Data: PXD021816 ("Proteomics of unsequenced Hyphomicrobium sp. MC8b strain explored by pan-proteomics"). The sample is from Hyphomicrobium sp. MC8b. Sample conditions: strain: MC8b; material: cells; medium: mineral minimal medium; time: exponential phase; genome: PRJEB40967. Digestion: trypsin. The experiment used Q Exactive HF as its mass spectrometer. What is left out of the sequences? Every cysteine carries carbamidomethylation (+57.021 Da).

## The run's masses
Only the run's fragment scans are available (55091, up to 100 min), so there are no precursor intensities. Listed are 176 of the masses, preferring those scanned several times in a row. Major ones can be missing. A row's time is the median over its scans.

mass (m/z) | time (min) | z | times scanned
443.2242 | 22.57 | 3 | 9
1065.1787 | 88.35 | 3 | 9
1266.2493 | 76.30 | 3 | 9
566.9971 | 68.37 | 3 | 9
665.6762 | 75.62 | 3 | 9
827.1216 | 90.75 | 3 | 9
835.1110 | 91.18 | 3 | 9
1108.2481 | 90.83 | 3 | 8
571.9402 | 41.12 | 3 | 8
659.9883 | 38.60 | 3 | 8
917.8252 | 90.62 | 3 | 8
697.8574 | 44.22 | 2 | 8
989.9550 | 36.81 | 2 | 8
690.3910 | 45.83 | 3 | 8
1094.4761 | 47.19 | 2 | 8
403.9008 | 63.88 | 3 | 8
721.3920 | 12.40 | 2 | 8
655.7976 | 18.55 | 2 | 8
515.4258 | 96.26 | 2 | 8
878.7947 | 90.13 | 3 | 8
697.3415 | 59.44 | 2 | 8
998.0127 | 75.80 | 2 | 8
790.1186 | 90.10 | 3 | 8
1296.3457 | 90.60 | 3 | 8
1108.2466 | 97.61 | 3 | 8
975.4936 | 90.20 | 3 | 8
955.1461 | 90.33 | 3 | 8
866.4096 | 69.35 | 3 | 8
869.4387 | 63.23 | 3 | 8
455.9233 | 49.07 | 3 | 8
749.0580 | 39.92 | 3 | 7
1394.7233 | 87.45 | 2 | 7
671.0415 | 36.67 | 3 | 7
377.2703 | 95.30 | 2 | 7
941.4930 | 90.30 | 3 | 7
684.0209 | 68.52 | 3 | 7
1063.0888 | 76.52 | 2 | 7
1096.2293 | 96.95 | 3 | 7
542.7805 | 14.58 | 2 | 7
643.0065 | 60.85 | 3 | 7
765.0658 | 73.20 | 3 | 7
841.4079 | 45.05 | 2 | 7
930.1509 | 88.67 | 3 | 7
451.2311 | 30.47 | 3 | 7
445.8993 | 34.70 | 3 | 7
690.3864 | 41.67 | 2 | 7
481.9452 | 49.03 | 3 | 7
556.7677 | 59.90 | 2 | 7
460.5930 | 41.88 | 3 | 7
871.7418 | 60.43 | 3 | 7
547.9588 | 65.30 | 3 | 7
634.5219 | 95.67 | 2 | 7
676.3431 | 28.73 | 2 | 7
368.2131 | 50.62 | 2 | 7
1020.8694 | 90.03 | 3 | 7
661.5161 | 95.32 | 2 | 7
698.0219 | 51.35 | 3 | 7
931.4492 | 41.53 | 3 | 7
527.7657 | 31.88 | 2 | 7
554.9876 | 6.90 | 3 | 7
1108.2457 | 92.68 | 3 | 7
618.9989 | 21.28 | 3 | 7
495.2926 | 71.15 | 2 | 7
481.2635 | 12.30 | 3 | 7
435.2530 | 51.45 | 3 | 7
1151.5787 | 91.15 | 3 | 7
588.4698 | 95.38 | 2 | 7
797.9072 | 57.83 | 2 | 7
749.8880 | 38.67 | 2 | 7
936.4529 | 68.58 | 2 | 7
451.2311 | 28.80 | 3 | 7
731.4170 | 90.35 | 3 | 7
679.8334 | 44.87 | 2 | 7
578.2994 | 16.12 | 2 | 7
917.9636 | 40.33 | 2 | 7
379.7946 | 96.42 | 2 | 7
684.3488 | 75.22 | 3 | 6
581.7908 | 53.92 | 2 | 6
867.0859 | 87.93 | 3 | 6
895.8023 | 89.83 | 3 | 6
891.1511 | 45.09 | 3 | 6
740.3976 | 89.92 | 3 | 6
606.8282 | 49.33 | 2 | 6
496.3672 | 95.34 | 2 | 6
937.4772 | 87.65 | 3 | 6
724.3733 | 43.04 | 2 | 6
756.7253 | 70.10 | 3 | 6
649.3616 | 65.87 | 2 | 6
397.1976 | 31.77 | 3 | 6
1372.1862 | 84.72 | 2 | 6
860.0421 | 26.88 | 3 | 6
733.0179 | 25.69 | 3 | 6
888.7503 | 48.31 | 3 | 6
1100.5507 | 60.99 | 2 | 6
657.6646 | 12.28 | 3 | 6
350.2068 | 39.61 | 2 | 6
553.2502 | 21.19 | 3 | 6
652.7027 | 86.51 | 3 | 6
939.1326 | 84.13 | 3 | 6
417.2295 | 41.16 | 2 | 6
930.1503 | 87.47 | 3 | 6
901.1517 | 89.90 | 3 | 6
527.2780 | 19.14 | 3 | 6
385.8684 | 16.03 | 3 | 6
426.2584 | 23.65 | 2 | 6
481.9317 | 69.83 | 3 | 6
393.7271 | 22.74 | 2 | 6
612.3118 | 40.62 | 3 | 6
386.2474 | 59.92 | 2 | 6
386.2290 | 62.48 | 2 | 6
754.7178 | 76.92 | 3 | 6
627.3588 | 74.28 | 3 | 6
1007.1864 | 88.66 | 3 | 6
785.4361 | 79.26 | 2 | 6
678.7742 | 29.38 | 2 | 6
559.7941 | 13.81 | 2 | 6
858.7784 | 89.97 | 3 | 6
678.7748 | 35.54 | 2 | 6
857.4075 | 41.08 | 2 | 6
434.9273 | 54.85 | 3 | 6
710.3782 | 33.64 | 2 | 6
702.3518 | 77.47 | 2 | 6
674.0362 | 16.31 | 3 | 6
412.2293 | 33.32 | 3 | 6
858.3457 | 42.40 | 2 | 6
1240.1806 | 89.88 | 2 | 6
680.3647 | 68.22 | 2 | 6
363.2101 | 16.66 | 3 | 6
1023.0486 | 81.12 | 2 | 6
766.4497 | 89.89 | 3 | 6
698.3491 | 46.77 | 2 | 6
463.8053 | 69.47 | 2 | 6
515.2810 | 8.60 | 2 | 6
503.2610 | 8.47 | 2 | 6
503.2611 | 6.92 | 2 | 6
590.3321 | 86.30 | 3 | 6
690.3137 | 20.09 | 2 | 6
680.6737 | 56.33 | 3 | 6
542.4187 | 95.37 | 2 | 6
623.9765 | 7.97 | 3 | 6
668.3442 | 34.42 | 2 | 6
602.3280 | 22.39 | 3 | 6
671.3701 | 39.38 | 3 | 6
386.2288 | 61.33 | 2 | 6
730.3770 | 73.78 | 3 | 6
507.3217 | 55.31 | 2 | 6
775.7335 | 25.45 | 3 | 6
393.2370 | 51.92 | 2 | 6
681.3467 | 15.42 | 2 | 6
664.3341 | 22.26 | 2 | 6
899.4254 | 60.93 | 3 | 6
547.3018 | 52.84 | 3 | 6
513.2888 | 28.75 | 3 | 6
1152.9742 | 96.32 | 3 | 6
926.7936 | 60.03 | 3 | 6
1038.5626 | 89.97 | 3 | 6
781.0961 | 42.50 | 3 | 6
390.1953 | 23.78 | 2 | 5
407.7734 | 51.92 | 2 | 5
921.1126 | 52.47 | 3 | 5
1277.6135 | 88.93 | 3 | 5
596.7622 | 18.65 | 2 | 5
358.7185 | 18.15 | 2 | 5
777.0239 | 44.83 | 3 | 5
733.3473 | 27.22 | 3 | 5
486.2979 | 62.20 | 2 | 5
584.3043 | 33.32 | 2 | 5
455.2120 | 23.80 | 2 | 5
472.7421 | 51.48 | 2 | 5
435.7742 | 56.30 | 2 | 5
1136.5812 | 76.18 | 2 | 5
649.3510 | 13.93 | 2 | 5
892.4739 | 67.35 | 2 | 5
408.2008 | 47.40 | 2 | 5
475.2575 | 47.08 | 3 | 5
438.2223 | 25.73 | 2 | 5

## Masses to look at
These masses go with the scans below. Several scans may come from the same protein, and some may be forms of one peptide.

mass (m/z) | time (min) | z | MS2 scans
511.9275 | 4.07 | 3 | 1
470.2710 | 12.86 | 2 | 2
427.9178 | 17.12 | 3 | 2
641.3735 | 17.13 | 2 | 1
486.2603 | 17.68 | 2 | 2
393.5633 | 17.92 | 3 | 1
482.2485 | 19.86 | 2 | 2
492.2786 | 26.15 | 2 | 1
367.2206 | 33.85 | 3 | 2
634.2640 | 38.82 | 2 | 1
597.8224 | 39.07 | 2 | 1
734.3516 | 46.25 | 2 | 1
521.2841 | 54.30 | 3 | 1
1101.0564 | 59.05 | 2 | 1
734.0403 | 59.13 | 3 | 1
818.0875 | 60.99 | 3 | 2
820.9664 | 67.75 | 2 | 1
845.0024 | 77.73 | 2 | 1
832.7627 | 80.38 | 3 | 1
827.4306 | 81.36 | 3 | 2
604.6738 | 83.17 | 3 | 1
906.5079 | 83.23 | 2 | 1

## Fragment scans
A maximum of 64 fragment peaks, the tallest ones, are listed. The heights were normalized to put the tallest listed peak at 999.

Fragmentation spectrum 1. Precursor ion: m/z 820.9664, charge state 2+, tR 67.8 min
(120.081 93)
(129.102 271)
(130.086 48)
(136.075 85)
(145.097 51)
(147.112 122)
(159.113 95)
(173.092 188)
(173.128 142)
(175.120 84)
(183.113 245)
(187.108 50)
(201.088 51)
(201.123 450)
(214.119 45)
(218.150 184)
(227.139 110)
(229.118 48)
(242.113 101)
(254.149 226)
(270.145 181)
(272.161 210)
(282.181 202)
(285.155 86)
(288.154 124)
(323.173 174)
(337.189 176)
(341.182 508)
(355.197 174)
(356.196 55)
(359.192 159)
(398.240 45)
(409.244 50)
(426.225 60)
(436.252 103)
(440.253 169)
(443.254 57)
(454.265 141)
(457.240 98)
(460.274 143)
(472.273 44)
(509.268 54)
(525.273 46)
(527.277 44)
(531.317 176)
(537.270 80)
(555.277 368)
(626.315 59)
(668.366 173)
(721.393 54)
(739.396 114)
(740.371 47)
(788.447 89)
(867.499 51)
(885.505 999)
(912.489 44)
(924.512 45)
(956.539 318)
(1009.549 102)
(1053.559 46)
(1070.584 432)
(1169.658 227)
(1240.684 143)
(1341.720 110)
Peak assignments: 129.102 (y1-H2O); 130.086 (y1-NH3); 145.097 (int(TA-CO)); 147.112 (y1); 159.113 (int(SV-CO)); 173.092 (int(TA)); 173.128 (a2); 183.113 (b2-H2O); 187.108 (int(SV)); 201.088 (int(AE)); 201.123 (b2); 214.119 (int(VN)); 218.150 (y2); 242.113 (int(PGS)); 254.149 (int(VTA-H2O)); 270.145 (int(SVT-H2O)); 272.161 (int(VTA)); 282.181 (b3-H2O); 285.155 (int(AVN)); 288.154 (int(SVT)); 355.197 (int(PGSL)); 359.192 (int(SVTA)); 443.254 (y9++); 454.265 (b5-H2O); 460.274 (y4); 472.273 (b5); 527.277 (y11-NH3++); 531.317 (y5); 555.277 (int(PGSLAE)); 668.366 (b7-NH3); 739.396 (b8-NH3); 788.447 (y8); 867.499 (y9-H2O); 885.505 (y9); 956.539 (y10); 1053.559 (y11-NH3); 1070.584 (y11); 1169.658 (y12); 1240.684 (y13); 1341.720 (y14)
Proposed peptide: ISVTAVNAPGSLAEIAK
How sure: 99%

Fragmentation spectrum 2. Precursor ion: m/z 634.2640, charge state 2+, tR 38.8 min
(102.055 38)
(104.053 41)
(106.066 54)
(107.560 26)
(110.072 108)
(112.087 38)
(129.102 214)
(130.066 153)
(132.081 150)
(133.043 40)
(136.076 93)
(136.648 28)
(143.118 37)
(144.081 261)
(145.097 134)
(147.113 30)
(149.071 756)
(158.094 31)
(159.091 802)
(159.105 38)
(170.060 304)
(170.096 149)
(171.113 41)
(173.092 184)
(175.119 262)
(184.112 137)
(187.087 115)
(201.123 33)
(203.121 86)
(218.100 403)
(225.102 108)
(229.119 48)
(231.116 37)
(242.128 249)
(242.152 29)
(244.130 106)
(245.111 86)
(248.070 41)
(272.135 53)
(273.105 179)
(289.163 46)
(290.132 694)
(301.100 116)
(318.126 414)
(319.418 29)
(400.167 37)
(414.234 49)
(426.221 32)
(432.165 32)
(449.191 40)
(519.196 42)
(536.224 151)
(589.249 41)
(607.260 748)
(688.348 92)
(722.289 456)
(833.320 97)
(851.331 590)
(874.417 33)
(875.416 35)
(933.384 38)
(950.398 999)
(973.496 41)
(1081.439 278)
Peak assignments: 102.055 (immonium E); 104.053 (immonium M); 112.087 (immonium R-NH3); 133.043 (immonium C(cam)); 158.094 (y1-NH3); 159.091 (immonium W); 175.119 (y1); 201.123 (int(VE-CO)); 203.121 (int(MV-CO)); 229.119 (int(VE)); 231.116 (int(MV)); 248.070 (int(SC)); 272.135 (y2-NH3); 289.163 (y2); 290.132 (a2); 318.126 (b2); 432.165 (y3-NH3); 449.191 (y3); 519.196 (y4-NH3); 536.224 (y4); 589.249 (y5-H2O); 607.260 (y5); 722.289 (y6); 833.320 (y7-H2O); 851.331 (y7); 950.398 (y8); 1081.439 (y9)
Proposed peptide: WMVEDASCNR
How sure: 99%
Apparently also in the isolation window: TAAVAVKEGVVADYVHNR, 3+, precursor 633.67. Ions: 173.092 (b2); 244.130 (b3); 414.234 (b5); 426.221 (y3); 688.348 (y5); 874.417 (y7)

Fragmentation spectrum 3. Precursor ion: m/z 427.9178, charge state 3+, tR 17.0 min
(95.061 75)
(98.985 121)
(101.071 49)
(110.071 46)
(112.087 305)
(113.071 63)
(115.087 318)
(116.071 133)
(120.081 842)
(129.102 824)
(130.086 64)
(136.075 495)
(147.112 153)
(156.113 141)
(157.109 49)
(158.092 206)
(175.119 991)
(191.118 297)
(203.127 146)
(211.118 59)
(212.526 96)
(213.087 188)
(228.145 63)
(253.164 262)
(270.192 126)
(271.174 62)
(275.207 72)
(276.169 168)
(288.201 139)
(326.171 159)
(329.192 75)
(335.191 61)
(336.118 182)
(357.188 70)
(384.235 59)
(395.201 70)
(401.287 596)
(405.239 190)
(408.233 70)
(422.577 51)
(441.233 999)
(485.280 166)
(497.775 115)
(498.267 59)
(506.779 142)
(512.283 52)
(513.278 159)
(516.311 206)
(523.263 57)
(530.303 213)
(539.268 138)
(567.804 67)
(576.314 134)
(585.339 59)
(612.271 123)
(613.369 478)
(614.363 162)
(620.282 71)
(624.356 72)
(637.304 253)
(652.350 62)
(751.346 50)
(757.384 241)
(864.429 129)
Peak assignments: 112.087 (immonium R-NH3); 157.109 (y1-H2O); 158.092 (y1-NH3); 175.119 (y1); 213.087 (int(PD)); 253.164 (b2-NH3); 270.192 (b2); 271.174 (y2-NH3); 288.201 (y2); 326.171 (int(PDI)); 335.191 (b5++); 384.235 (b3); 401.287 (y3); 441.233 (b7++); 485.280 (a4); 497.775 (b8++); 498.267 (y8-NH3++); 506.779 (y8++); 513.278 (b4); 516.311 (y4); 576.314 (y9-NH3++); 613.369 (y5); 652.350 (b5-NH3); 864.429 (b7-NH3)
Proposed peptide: IRNERPDIIR
How sure: 99%

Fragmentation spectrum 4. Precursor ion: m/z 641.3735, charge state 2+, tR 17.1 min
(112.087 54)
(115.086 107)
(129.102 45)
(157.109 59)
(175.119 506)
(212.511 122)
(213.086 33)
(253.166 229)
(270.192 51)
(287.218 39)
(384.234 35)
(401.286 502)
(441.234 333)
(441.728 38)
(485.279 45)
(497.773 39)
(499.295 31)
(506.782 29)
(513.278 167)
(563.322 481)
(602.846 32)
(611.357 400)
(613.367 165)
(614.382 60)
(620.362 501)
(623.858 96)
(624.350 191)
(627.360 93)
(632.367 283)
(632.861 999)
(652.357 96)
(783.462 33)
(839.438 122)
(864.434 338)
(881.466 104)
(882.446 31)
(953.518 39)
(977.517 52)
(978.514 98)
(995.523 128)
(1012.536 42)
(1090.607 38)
The same neutral mass as scan 3, at another charge and at about the same time. Shared peaks include scan 3's b3, b4, b7++, b8++, y1, y3, y5 and y8++.
Peak assignments: 112.087 (immonium R-NH3); 157.109 (y1-H2O); 175.119 (y1); 213.086 (int(PD)); 253.166 (b2-NH3); 270.192 (b2); 384.234 (b3); 401.286 (y3); 441.234 (b7++); 497.773 (b8++); 499.295 (y4-NH3); 506.782 (y8++); 513.278 (b4); 613.367 (y5); 632.367 (p-H2O++); 632.861 (p-NH3++); 652.357 (b5-NH3); 864.434 (b7-NH3); 881.466 (b7); 977.517 (b8-NH3); 995.523 (y8-NH3); 1012.536 (y8); 1090.607 (b9-NH3)
Proposed peptide: IRNERPDIIR
How sure: 99%

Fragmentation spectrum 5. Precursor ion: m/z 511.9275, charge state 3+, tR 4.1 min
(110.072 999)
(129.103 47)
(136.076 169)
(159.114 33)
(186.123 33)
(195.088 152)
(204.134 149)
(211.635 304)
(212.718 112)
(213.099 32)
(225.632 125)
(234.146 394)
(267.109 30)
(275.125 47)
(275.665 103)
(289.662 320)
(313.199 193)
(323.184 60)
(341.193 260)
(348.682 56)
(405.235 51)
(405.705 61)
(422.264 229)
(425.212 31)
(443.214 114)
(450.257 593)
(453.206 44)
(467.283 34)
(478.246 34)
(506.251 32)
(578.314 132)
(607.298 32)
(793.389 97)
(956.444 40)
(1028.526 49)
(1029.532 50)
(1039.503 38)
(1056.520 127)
Peak assignments: -
Proposed peptide: none found

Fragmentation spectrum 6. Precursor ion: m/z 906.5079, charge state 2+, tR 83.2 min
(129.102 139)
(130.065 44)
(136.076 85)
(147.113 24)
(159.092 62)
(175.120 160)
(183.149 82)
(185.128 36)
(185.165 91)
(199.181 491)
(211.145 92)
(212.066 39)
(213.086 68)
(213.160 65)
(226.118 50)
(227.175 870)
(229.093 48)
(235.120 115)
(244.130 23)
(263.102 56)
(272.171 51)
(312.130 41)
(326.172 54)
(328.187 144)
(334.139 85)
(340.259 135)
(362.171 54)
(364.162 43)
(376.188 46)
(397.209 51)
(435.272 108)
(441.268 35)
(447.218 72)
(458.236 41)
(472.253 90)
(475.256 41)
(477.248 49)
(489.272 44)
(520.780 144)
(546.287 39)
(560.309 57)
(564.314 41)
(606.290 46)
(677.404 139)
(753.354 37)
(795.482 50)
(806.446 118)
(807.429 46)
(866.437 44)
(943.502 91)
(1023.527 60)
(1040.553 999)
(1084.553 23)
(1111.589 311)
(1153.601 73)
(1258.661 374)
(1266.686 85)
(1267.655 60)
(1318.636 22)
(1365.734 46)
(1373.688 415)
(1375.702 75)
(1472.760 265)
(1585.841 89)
Peak assignments: 175.120 (y1); 185.165 (int(IV-CO)); 199.181 (a2); 213.160 (int(IV)); 227.175 (b2); 235.120 (int(PH)); 263.102 (int(DF)); 328.187 (int(IVD)); 334.139 (int(DFA)); 340.259 (b3); 362.171 (int(VDF)); 364.162 (int(PHE)); 435.272 (y3); 441.268 (int(LIVD)); 472.253 (y7++); 475.256 (int(IVDF)); 477.248 (int(PHEL)); 520.780 (y8++); 564.314 (y4); 606.290 (int(PHELE)); 677.404 (y5); 753.354 (int(PHELEF)); 806.446 (y6); 943.502 (y7); 1023.527 (y8-NH3); 1040.553 (y8); 1111.589 (y9); 1258.661 (y10); 1373.688 (y11); 1472.760 (y12); 1585.841 (y13)
Proposed peptide: LLIVDFAPHELEFLR
How sure: 99%

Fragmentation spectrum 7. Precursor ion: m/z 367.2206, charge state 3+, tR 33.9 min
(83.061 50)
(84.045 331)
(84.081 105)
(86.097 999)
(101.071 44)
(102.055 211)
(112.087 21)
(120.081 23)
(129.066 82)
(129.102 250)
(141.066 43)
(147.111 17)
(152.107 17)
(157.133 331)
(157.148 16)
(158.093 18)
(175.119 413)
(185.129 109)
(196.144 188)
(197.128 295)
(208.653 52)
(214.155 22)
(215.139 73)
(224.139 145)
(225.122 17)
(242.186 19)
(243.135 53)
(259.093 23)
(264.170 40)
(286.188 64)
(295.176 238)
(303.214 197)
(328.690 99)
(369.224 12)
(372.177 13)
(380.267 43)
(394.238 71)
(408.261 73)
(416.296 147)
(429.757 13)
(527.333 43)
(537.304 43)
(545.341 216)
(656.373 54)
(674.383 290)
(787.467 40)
Peak assignments: 84.045 (immonium E-H2O); 84.081 (immonium K-NH3); 86.097 (immonium L/I); 101.071 (immonium Q); 102.055 (immonium E); 112.087 (immonium R-NH3); 158.093 (y1-NH3); 175.119 (y1); 208.653 (y3++); 214.155 (a2); 215.139 (int(EL-CO)); 224.139 (b2-H2O); 225.122 (b2-NH3); 242.186 (int(LK)); 243.135 (int(EL)); 264.170 (y4-H2O++); 286.188 (y2-NH3); 295.176 (b3-H2O); 303.214 (y2); 372.177 (int(ELE)); 394.238 (y6++); 416.296 (y3); 429.757 (y7++); 527.333 (y4-H2O); 537.304 (b5-H2O); 545.341 (y4); 787.467 (y6)
Proposed peptide: IQAELELKR
How sure: 60%
Alternatives: QIAELELKR (25%); IQALEELKR (10%)
The peaks leave doubt about the order of one residue pair.

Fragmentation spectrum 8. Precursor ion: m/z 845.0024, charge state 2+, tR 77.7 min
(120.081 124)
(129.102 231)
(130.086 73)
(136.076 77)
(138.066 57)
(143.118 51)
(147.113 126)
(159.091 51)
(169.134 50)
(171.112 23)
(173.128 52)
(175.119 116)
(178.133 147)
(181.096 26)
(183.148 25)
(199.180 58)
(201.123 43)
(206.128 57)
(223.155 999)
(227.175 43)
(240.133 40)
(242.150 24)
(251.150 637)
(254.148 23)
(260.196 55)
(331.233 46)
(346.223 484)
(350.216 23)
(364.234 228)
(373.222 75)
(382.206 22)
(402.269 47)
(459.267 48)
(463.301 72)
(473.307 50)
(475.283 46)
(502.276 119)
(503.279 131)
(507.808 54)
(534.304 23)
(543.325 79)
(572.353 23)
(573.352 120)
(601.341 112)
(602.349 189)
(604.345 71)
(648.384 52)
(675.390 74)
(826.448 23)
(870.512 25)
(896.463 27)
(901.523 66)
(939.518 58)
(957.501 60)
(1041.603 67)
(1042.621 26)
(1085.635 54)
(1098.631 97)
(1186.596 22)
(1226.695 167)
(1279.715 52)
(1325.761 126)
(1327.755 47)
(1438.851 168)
Peak assignments: 129.102 (y1-H2O); 130.086 (y1-NH3); 143.118 (int(IG-CO)); 147.113 (y1); 171.112 (int(IG)); 223.155 (a2); 242.150 (int(IGA)); 251.150 (b2); 260.196 (y2); 331.233 (y3); 350.216 (b3); 402.269 (y4); 463.301 (b4); 573.352 (b6-H2O); 648.384 (b7); 1041.603 (y11); 1098.631 (y12); 1226.695 (y14); 1438.851 (y16)
Proposed peptide: HLVIGAGPIGLAMGAALK
How sure: 90%

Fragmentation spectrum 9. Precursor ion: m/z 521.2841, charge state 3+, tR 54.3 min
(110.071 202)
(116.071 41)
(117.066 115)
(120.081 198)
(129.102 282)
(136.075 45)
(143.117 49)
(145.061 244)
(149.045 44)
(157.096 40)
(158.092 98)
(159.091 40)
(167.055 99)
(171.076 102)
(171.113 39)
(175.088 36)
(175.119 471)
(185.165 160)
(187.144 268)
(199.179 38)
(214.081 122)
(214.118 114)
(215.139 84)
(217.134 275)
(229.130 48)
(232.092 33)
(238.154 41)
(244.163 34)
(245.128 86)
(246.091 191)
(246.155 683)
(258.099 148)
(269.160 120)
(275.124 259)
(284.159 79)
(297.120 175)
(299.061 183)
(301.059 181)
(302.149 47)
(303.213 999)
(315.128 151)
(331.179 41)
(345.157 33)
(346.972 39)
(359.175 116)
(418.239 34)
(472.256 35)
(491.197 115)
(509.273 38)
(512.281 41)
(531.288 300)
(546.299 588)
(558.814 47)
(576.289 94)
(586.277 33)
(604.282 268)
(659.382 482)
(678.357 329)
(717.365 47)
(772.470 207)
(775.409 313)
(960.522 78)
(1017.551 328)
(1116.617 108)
Peak assignments: 117.066 (a2); 145.061 (b2); 158.092 (y1-NH3); 175.119 (y1); 214.081 (b3-H2O); 232.092 (b3); 303.213 (y2); 359.175 (int(VGAM)); 418.239 (y3); 472.256 (y4-NH3); 546.299 (y5); 659.382 (y6); 772.470 (y7)
Proposed peptide: SGSSIVGAMLLGADKR
How sure: 95%
Apparently also in the isolation window: HHSELLAPFGLDAR, 3+, precursor 521.61. Ions: 246.155 (y2); 275.124 (b2); 491.197 (b4); 531.288 (y5); 604.282 (b5); 678.357 (y6); 717.365 (b6); 775.409 (y7)

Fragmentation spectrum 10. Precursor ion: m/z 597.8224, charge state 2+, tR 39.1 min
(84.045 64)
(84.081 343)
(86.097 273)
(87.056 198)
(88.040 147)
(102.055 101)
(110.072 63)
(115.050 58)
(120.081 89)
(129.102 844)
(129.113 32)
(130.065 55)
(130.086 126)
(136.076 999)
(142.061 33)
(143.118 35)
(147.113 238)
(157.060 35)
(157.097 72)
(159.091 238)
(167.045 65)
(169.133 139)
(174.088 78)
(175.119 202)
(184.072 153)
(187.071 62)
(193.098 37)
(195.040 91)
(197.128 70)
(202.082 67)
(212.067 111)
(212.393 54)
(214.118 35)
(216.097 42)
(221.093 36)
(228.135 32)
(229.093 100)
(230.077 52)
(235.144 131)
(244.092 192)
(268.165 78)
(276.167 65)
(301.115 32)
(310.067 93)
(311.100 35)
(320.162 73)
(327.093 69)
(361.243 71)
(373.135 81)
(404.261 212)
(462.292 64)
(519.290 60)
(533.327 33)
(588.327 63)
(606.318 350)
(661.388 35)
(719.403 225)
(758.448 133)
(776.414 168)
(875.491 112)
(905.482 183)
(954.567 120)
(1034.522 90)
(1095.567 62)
Peak assignments: 84.045 (immonium Q-NH3); 84.081 (immonium K-NH3); 86.097 (immonium L/I); 88.040 (immonium D); 129.102 (a2); 130.086 (y1-NH3); 136.076 (immonium Y); 147.113 (y1); 157.097 (b2); 320.162 (b3); 361.243 (y3); 462.292 (y4); 533.327 (y5); 661.388 (y6); 776.414 (y7); 875.491 (y8); 1095.567 (y10)
Proposed peptide: VGYVDQATTLK
How sure: 99%
Apparently also in the isolation window: NNDAVNEEWISDKTR, 3+, precursor 597.62. Ions: 175.119 (y1); 229.093 (b2); 276.167 (y2); 404.261 (y3); 519.290 (y4); 606.318 (y5); 719.403 (y6); 905.482 (y7); 1034.522 (y8)

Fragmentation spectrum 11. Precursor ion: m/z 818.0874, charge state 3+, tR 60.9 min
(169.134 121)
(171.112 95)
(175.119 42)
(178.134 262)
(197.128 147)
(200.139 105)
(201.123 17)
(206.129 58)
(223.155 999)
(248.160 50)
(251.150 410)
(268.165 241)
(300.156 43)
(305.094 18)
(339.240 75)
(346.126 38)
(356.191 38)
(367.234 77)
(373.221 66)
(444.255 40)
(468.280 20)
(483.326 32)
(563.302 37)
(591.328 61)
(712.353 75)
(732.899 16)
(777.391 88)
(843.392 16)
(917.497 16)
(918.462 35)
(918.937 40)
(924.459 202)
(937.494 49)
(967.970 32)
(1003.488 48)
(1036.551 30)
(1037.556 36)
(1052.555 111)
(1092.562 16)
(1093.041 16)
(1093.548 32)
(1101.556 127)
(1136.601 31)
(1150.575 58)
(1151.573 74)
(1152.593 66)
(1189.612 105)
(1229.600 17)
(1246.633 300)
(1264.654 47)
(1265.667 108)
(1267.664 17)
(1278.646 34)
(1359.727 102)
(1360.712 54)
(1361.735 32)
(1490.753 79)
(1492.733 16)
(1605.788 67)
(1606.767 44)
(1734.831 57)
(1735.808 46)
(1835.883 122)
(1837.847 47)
Peak assignments: 169.134 (int(PV-CO)); 171.112 (int(VA)); 175.119 (y1); 197.128 (int(PV)); 201.123 (int(VT)); 223.155 (a2); 251.150 (b2); 268.165 (int(PVA)); 346.126 (int(TED)); 356.191 (y3-NH3); 367.234 (int(PVAV)); 373.221 (y3); 444.255 (y4); 468.280 (int(PVAVT)); 591.328 (y5); 777.391 (y7); 924.459 (y8); 967.970 (y17++); 1003.488 (y18++); 1052.555 (y9); 1092.562 (y20-H2O++); 1093.041 (y20-NH3++); 1093.548 (b10); 1101.556 (y20++); 1189.612 (y10); 1229.600 (y11-NH3); 1246.633 (y11); 1359.727 (y12); 1490.753 (y13); 1605.788 (y14); 1734.831 (y15); 1835.883 (y16)
Proposed peptide: HIPVAVTEDMIGHKFGEFAPTR
How sure: 99%

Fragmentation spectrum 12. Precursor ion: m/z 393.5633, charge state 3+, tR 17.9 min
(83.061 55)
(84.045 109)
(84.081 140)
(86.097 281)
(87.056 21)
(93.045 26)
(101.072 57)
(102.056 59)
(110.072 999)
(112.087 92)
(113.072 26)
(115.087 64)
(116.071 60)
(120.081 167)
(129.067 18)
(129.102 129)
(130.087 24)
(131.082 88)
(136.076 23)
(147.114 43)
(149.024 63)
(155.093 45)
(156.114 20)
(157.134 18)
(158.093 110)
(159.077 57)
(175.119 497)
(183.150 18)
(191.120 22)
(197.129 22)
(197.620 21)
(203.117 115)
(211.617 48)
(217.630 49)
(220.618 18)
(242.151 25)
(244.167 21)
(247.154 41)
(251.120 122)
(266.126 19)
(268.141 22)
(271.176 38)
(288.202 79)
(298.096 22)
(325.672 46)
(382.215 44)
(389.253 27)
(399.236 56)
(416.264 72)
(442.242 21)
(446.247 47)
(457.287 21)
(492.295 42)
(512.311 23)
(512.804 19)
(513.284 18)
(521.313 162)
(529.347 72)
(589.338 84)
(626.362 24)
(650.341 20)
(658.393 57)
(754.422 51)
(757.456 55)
Peak assignments: 84.045 (immonium E-H2O); 86.097 (immonium L/I); 101.072 (immonium Q); 102.056 (immonium E); 110.072 (immonium H); 112.087 (immonium R-NH3); 158.093 (y1-NH3); 175.119 (y1); 211.617 (b3++); 242.151 (int(LQ)); 266.126 (b2); 271.176 (y2-NH3); 288.202 (y2); 325.672 (b5++); 382.215 (b6++); 399.236 (y3-NH3); 416.264 (y3); 446.247 (b7++); 457.287 (y7++); 512.311 (y4-NH3); 512.804 (y8-NH3++); 521.313 (y8++); 529.347 (y4); 650.341 (b5); 658.393 (y5); 757.456 (y6)
Proposed peptide: HQRVELQIR
How sure: 99%

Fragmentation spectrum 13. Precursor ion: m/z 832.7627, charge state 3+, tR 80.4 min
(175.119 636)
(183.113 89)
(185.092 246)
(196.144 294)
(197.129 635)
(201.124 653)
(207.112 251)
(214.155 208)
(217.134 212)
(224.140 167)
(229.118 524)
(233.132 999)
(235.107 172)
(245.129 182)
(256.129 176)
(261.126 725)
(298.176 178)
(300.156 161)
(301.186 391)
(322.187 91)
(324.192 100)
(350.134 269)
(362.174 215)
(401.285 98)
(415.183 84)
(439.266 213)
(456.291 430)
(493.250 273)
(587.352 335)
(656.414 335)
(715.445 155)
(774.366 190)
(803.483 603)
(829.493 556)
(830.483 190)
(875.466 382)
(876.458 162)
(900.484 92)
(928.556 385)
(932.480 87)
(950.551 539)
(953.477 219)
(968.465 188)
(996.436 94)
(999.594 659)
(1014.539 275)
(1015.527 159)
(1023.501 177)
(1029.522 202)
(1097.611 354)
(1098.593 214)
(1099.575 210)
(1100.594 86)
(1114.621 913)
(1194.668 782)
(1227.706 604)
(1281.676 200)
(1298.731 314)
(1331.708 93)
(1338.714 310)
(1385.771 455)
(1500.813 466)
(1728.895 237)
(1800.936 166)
Peak assignments: 175.119 (y1); 197.129 (b2-CH4SO); 201.124 (int(DL-CO)); 207.112 (int(AY-CO)); 229.118 (int(DL)); 233.132 (a2); 235.107 (int(AY)); 261.126 (b2); 298.176 (b3-CH4SO); 300.156 (int(ADL)); 350.134 (int(YAD)); 362.174 (b3); 401.285 (y3); 415.183 (int(ADLD)); 587.352 (y5); 715.445 (y6); 829.493 (y7); 900.484 (y17++); 928.556 (y8); 999.594 (y9); 1114.621 (y10); 1227.706 (y11); 1298.731 (y12); 1385.771 (y13); 1500.813 (y14); 1728.895 (y16)
Proposed peptide: M(+15.99)LTTAYADLDSAIDAVNKGEILR
How sure: 99%

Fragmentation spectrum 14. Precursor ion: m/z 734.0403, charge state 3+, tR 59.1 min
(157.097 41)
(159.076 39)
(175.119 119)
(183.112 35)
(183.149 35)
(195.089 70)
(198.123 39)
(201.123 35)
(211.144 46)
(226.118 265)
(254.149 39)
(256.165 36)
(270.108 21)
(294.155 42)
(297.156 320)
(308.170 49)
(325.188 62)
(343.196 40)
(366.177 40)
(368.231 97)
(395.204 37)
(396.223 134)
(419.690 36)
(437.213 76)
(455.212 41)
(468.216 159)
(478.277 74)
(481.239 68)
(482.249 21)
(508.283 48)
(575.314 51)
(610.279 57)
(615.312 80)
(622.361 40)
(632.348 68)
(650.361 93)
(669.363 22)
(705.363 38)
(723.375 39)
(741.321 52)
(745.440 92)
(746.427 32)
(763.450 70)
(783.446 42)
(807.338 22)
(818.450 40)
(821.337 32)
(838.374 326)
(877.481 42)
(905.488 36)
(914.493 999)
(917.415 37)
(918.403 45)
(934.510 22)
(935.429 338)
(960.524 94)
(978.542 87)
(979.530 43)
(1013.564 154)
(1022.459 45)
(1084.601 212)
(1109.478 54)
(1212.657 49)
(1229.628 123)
Peak assignments: 159.076 (b2); 254.149 (b3-H2O); 308.170 (int(IGH)); 325.188 (b4-H2O); 343.196 (b4); 419.690 (y7++); 468.216 (y8++); 481.239 (y4); 610.279 (y5); 622.361 (a7); 632.348 (b7-H2O); 650.361 (b7); 741.321 (y6); 745.440 (b8-H2O); 763.450 (b8); 821.337 (y7-NH3); 838.374 (y7); 877.481 (b10); 917.415 (y8-H2O); 918.403 (y8-NH3); 935.429 (y8); 960.524 (b11-H2O); 978.542 (b11); 1022.459 (y9); 1109.478 (y10)
Proposed peptide: ASLAIGHIGGTISSPPMENGYK
How sure: 99%

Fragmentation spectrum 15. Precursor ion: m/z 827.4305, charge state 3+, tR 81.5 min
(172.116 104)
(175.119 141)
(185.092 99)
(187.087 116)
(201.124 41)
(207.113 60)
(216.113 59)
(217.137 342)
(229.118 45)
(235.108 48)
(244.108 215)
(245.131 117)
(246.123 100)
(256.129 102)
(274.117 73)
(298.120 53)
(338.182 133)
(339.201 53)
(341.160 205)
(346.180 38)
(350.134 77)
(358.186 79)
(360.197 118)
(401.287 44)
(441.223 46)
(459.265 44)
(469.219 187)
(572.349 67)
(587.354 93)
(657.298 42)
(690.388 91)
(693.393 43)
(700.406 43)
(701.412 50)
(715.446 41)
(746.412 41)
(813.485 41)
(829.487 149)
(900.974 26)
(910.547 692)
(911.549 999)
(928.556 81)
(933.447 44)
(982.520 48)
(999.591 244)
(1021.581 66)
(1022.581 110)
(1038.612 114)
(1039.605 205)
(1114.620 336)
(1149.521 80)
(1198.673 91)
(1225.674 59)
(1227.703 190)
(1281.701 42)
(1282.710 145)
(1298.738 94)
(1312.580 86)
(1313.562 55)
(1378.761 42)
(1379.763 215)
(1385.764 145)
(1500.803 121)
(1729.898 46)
Compared with scan 13, this peptide measures about 16.00 Da lighter. Shared peaks include that scan's y7, y8, y9, y10, y11, y12, y13 and y14. Shifted by that mass: scan 13's b2 to 245.131, b3 to 346.180.
Peak assignments: 175.119 (y1); 201.124 (int(DL-CO)); 207.113 (int(AY-CO)); 217.137 (a2); 229.118 (int(DL)); 235.108 (int(AY)); 245.131 (b2); 346.180 (b3); 350.134 (int(YAD)); 401.287 (y3); 587.354 (y5); 693.393 (y13++); 715.446 (y6); 829.487 (y7); 910.547 (y8-H2O); 928.556 (y8); 999.591 (y9); 1114.620 (y10); 1227.703 (y11); 1281.701 (y12-NH3); 1298.738 (y12); 1385.764 (y13); 1500.803 (y14)
Proposed peptide: MLTTAYADLDSAIDAVNKGEILR
How sure: 99%
Apparently also in the isolation window: SWPGWQPLQLVGQR, 2+, precursor 826.44. Ions: 274.117 (b2); 360.197 (y3); 459.265 (y4); 572.349 (y5); 700.406 (y6); 1378.761 (y12)

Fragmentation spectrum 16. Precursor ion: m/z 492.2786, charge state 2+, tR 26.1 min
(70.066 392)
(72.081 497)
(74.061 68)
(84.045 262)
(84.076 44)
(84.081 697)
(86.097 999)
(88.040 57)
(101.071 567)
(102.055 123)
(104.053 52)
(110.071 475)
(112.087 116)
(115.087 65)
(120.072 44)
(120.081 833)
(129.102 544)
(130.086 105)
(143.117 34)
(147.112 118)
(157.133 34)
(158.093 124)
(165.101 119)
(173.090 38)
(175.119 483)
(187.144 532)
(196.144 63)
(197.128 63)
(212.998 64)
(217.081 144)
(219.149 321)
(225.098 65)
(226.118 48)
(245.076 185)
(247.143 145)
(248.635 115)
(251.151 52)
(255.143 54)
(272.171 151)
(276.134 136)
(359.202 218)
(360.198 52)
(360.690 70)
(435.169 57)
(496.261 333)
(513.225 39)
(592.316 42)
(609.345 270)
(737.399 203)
Peak assignments: 70.066 (immonium P); 72.081 (immonium V); 84.045 (immonium Q-NH3); 86.097 (immonium L/I); 101.071 (immonium Q); 110.071 (immonium H); 112.087 (immonium R-NH3); 120.081 (immonium F); 158.093 (y1-NH3); 175.119 (y1); 219.149 (a2); 225.098 (int(HS)); 247.143 (b2); 248.635 (y4++); 251.151 (int(IH)); 255.143 (y2-NH3); 272.171 (y2); 276.134 (int(FQ)); 359.202 (y3); 360.198 (y6-H2O++); 360.690 (y6-NH3++); 496.261 (y4); 592.316 (y5-NH3); 609.345 (y5); 737.399 (y6)
Proposed peptide: VFQIHSPR
How sure: 90%

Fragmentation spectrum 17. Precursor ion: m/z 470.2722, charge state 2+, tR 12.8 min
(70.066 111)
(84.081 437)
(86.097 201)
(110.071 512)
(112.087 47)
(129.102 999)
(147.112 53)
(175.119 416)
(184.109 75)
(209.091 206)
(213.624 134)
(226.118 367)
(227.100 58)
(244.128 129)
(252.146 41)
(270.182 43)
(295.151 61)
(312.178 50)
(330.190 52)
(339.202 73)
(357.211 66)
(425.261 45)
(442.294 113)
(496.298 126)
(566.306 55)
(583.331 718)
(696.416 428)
Peak assignments: 84.081 (immonium K-NH3); 86.097 (immonium L/I); 110.071 (immonium H); 112.087 (immonium R-NH3); 175.119 (y1); 213.624 (b4-H2O++); 226.118 (b2-H2O); 227.100 (b2-NH3); 244.128 (b2); 295.151 (y2-NH3); 312.178 (y2); 339.202 (b3-H2O); 357.211 (b3); 425.261 (y3); 496.298 (y4); 566.306 (y5-NH3); 583.331 (y5); 696.416 (y6)
Proposed peptide: DKLSALHR
How sure: 99%

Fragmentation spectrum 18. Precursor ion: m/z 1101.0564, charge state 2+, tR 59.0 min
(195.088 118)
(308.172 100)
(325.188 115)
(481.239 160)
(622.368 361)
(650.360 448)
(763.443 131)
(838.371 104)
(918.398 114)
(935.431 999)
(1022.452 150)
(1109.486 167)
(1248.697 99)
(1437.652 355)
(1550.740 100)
Peak assignments: 195.088 (int(GH)); 308.172 (int(IGH)); 325.188 (b4-H2O); 481.239 (y4); 650.360 (b7); 763.443 (b8); 838.371 (y7); 918.398 (y8-NH3); 935.431 (y8); 1022.452 (y9); 1109.486 (y10); 1437.652 (y14); 1550.740 (y15)
Proposed peptide: ASLAIGHIGGTISSPPMENGYK at M+1
How sure: 90%

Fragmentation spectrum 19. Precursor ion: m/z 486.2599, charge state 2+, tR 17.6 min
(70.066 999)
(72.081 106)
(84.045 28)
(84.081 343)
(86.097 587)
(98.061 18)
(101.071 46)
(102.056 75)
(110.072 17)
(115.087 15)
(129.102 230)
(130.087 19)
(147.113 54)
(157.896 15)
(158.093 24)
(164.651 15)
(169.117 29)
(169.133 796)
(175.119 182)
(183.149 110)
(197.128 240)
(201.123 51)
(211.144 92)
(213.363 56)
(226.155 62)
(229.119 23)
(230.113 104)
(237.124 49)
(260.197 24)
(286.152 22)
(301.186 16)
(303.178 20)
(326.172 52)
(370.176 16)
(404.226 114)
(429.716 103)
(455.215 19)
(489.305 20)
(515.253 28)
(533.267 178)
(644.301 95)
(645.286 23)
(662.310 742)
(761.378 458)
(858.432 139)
Peak assignments: 70.066 (immonium P); 72.081 (immonium V); 84.045 (immonium E-H2O); 86.097 (immonium L/I); 101.071 (immonium Q); 102.056 (immonium E); 158.093 (y1-NH3); 169.133 (int(PV-CO)); 175.119 (y1); 183.149 (a2); 197.128 (int(PV)); 201.123 (int(VE-CO)); 211.144 (b2); 229.119 (int(VE)); 230.113 (int(TQ)); 286.152 (y2-NH3); 303.178 (y2); 326.172 (int(PVE)); 404.226 (y3); 429.716 (y7++); 455.215 (int(PVEE)); 515.253 (y4-H2O); 533.267 (y4); 644.301 (y5-H2O); 645.286 (y5-NH3); 662.310 (y5); 761.378 (y6); 858.432 (y7)
Proposed peptide: IPVEETQR
How sure: 99%

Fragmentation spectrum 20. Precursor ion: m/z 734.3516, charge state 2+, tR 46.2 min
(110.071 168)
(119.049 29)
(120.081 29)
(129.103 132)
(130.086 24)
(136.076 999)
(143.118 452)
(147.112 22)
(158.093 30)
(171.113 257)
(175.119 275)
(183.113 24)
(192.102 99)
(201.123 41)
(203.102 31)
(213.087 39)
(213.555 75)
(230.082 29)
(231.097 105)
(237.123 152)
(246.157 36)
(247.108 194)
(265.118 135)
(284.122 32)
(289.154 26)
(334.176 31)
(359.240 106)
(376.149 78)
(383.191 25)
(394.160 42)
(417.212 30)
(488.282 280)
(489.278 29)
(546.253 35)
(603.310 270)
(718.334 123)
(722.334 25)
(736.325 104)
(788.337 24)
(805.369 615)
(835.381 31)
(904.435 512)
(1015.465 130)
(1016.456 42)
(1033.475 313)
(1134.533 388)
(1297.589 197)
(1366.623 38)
Peak assignments: 136.076 (immonium Y); 143.118 (a2); 158.093 (y1-NH3); 171.113 (b2); 175.119 (y1); 203.102 (int(TE-CO)); 213.087 (int(TE-H2O)); 231.097 (int(TE)); 237.123 (int(YT-CO)); 246.157 (y2); 247.108 (int(YT-H2O)); 265.118 (int(YT)); 334.176 (b3); 359.240 (y3); 376.149 (int(YTE-H2O)); 394.160 (int(YTE)); 417.212 (b4-H2O); 488.282 (y4); 546.253 (b5-H2O); 603.310 (y5); 718.334 (y6); 788.337 (y7-NH3); 805.369 (y7); 904.435 (y8); 1015.465 (y9-H2O); 1016.456 (y9-NH3); 1033.475 (y9); 1134.533 (y10); 1297.589 (y11)
Proposed peptide: AVYTEVSDDELAR
How sure: 99%

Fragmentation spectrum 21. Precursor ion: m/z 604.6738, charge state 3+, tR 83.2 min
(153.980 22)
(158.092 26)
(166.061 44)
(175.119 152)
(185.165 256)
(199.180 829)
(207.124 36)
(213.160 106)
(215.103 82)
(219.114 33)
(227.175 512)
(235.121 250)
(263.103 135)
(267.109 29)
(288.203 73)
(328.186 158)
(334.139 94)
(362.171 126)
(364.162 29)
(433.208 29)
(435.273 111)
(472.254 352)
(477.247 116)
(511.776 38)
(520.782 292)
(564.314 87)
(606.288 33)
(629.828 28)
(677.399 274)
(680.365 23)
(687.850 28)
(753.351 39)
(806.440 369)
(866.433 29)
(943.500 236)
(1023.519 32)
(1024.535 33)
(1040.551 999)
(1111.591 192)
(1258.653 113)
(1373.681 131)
Same neutral mass as scan 6, in a different charge state and at about the same time. Recurring here: scan 6's y6, y7, y7++, y8, y8++, y9, y10 and y11.
Peak assignments: 158.092 (y1-NH3); 175.119 (y1); 185.165 (int(IV-CO)); 199.180 (a2); 207.124 (int(PH-CO)); 213.160 (int(IV)); 215.103 (int(VD)); 219.114 (int(FA)); 227.175 (b2); 235.121 (int(PH)); 263.103 (int(DF)); 267.109 (int(HE)); 288.203 (y2); 328.186 (int(IVD)); 334.139 (int(DFA)); 362.171 (int(VDF)); 364.162 (int(PHE)); 433.208 (int(VDFA)); 435.273 (y3); 472.254 (y7++); 477.247 (int(PHEL)); 511.776 (y8-H2O++); 520.782 (y8++); 564.314 (y4); 606.288 (int(PHELE)); 629.828 (y10++); 677.399 (y5); 680.365 (b12-H2O++); 806.440 (y6); 943.500 (y7); 1023.519 (y8-NH3); 1040.551 (y8); 1111.591 (y9); 1258.653 (y10); 1373.681 (y11)
Proposed peptide: LLIVDFAPHELEFLR
How sure: 99%

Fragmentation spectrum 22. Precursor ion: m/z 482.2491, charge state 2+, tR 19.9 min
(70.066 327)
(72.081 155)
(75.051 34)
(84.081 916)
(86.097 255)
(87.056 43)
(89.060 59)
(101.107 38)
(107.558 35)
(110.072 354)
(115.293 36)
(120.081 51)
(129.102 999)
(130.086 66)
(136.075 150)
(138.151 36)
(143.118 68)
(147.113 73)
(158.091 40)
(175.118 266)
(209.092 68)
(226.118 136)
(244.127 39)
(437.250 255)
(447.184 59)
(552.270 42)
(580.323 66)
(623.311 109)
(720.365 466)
Peak assignments: 70.066 (immonium P); 72.081 (immonium V); 84.081 (immonium K-NH3); 101.107 (a1); 136.075 (immonium Y); 158.091 (y1-NH3); 175.118 (y1); 226.118 (b2-H2O); 244.127 (b2); 437.250 (y3); 447.184 (int(PADY)); 552.270 (y4); 623.311 (y5); 720.365 (y6)
Proposed peptide: KDPADYVR
How sure: 99%

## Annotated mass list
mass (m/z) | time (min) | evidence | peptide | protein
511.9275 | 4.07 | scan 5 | unassigned | -
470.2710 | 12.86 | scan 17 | DKLSALHR | Response regulator receiver domain-containing protein (A0A1I7NW91)
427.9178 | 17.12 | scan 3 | IRNERPDIIR | Response regulator receiver domain-containing protein (A0A1I7NW91)
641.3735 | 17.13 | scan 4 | IRNERPDIIR | Response regulator receiver domain-containing protein (A0A1I7NW91)
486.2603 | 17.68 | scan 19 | IPVEETQR | Response regulator receiver domain-containing protein (A0A1I7NW91)
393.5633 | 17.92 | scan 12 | HQRVELQIR | GTP pyrophosphokinase rsh (N0BEI8)
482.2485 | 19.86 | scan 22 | KDPADYVR | thrB
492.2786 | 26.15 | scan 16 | VFQIHSPR | GTP pyrophosphokinase rsh (N0BEI8)
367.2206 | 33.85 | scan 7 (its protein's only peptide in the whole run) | IQAELELKR (uncertain) | Pyridine nucleotide-disulfide oxidoreductase domain-containing protein 2 (A0A1I7NDT7), if the peptide is right (rests on one peptide)
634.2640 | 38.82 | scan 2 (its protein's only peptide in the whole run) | WMVEDASCNR | ddl (rests on one peptide)
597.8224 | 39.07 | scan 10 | VGYVDQATTLK | -
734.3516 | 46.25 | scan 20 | AVYTEVSDDELAR | thrB
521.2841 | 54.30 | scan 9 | SGSSIVGAMLLGADKR | -
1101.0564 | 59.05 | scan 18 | ASLAIGHIGGTISSPPMENGYK at M+1 | Response regulator receiver domain-containing protein (A0A1I7NW91)
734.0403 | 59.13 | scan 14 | ASLAIGHIGGTISSPPMENGYK | Response regulator receiver domain-containing protein (A0A1I7NW91)
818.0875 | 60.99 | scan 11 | HIPVAVTEDMIGHKFGEFAPTR | -
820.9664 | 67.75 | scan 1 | ISVTAVNAPGSLAEIAK | GTP pyrophosphokinase rsh (N0BEI8)
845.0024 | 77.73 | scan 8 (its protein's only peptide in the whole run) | HLVIGAGPIGLAMGAALK | Trimethylamine monooxygenase (N0B851) (rests on one peptide)
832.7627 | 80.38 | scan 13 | M(+15.99)LTTAYADLDSAIDAVNKGEILR | Response regulator receiver domain-containing protein (A0A1I7NW91)
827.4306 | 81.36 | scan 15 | MLTTAYADLDSAIDAVNKGEILR | Response regulator receiver domain-containing protein (A0A1I7NW91)
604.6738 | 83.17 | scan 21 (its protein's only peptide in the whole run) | LLIVDFAPHELEFLR | ArsR family transcriptional regulator (N0B4A4) (rests on one peptide)
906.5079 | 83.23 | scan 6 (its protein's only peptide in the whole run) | LLIVDFAPHELEFLR | ArsR family transcriptional regulator (N0B4A4) (rests on one peptide)

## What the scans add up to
- Scans 1, 12 and 16: 3 peptides of GTP pyrophosphokinase rsh (HYPDE_34168, N0BEI8, Hyphomicrobium denitrificans). These scans cover residues 324-332, 640-647 and 675-691 of its 748 residues.
- Scans 3, 4, 13, 14, 15, 17, 18 and 19: 5 peptides of Response regulator receiver domain-containing protein (SAMN04488557_3938, A0A1I7NW91, Hyphomicrobium facile). These scans cover residues 76-108, 142-149, 207-214 and 351-372 of its 416 residues.
- Scans 20 and 22: 2 peptides of Homoserine kinase (thrB, A0A1I7NQC9, Hyphomicrobium facile). These scans cover residues 2-14 and 296-303 of its 323 residues.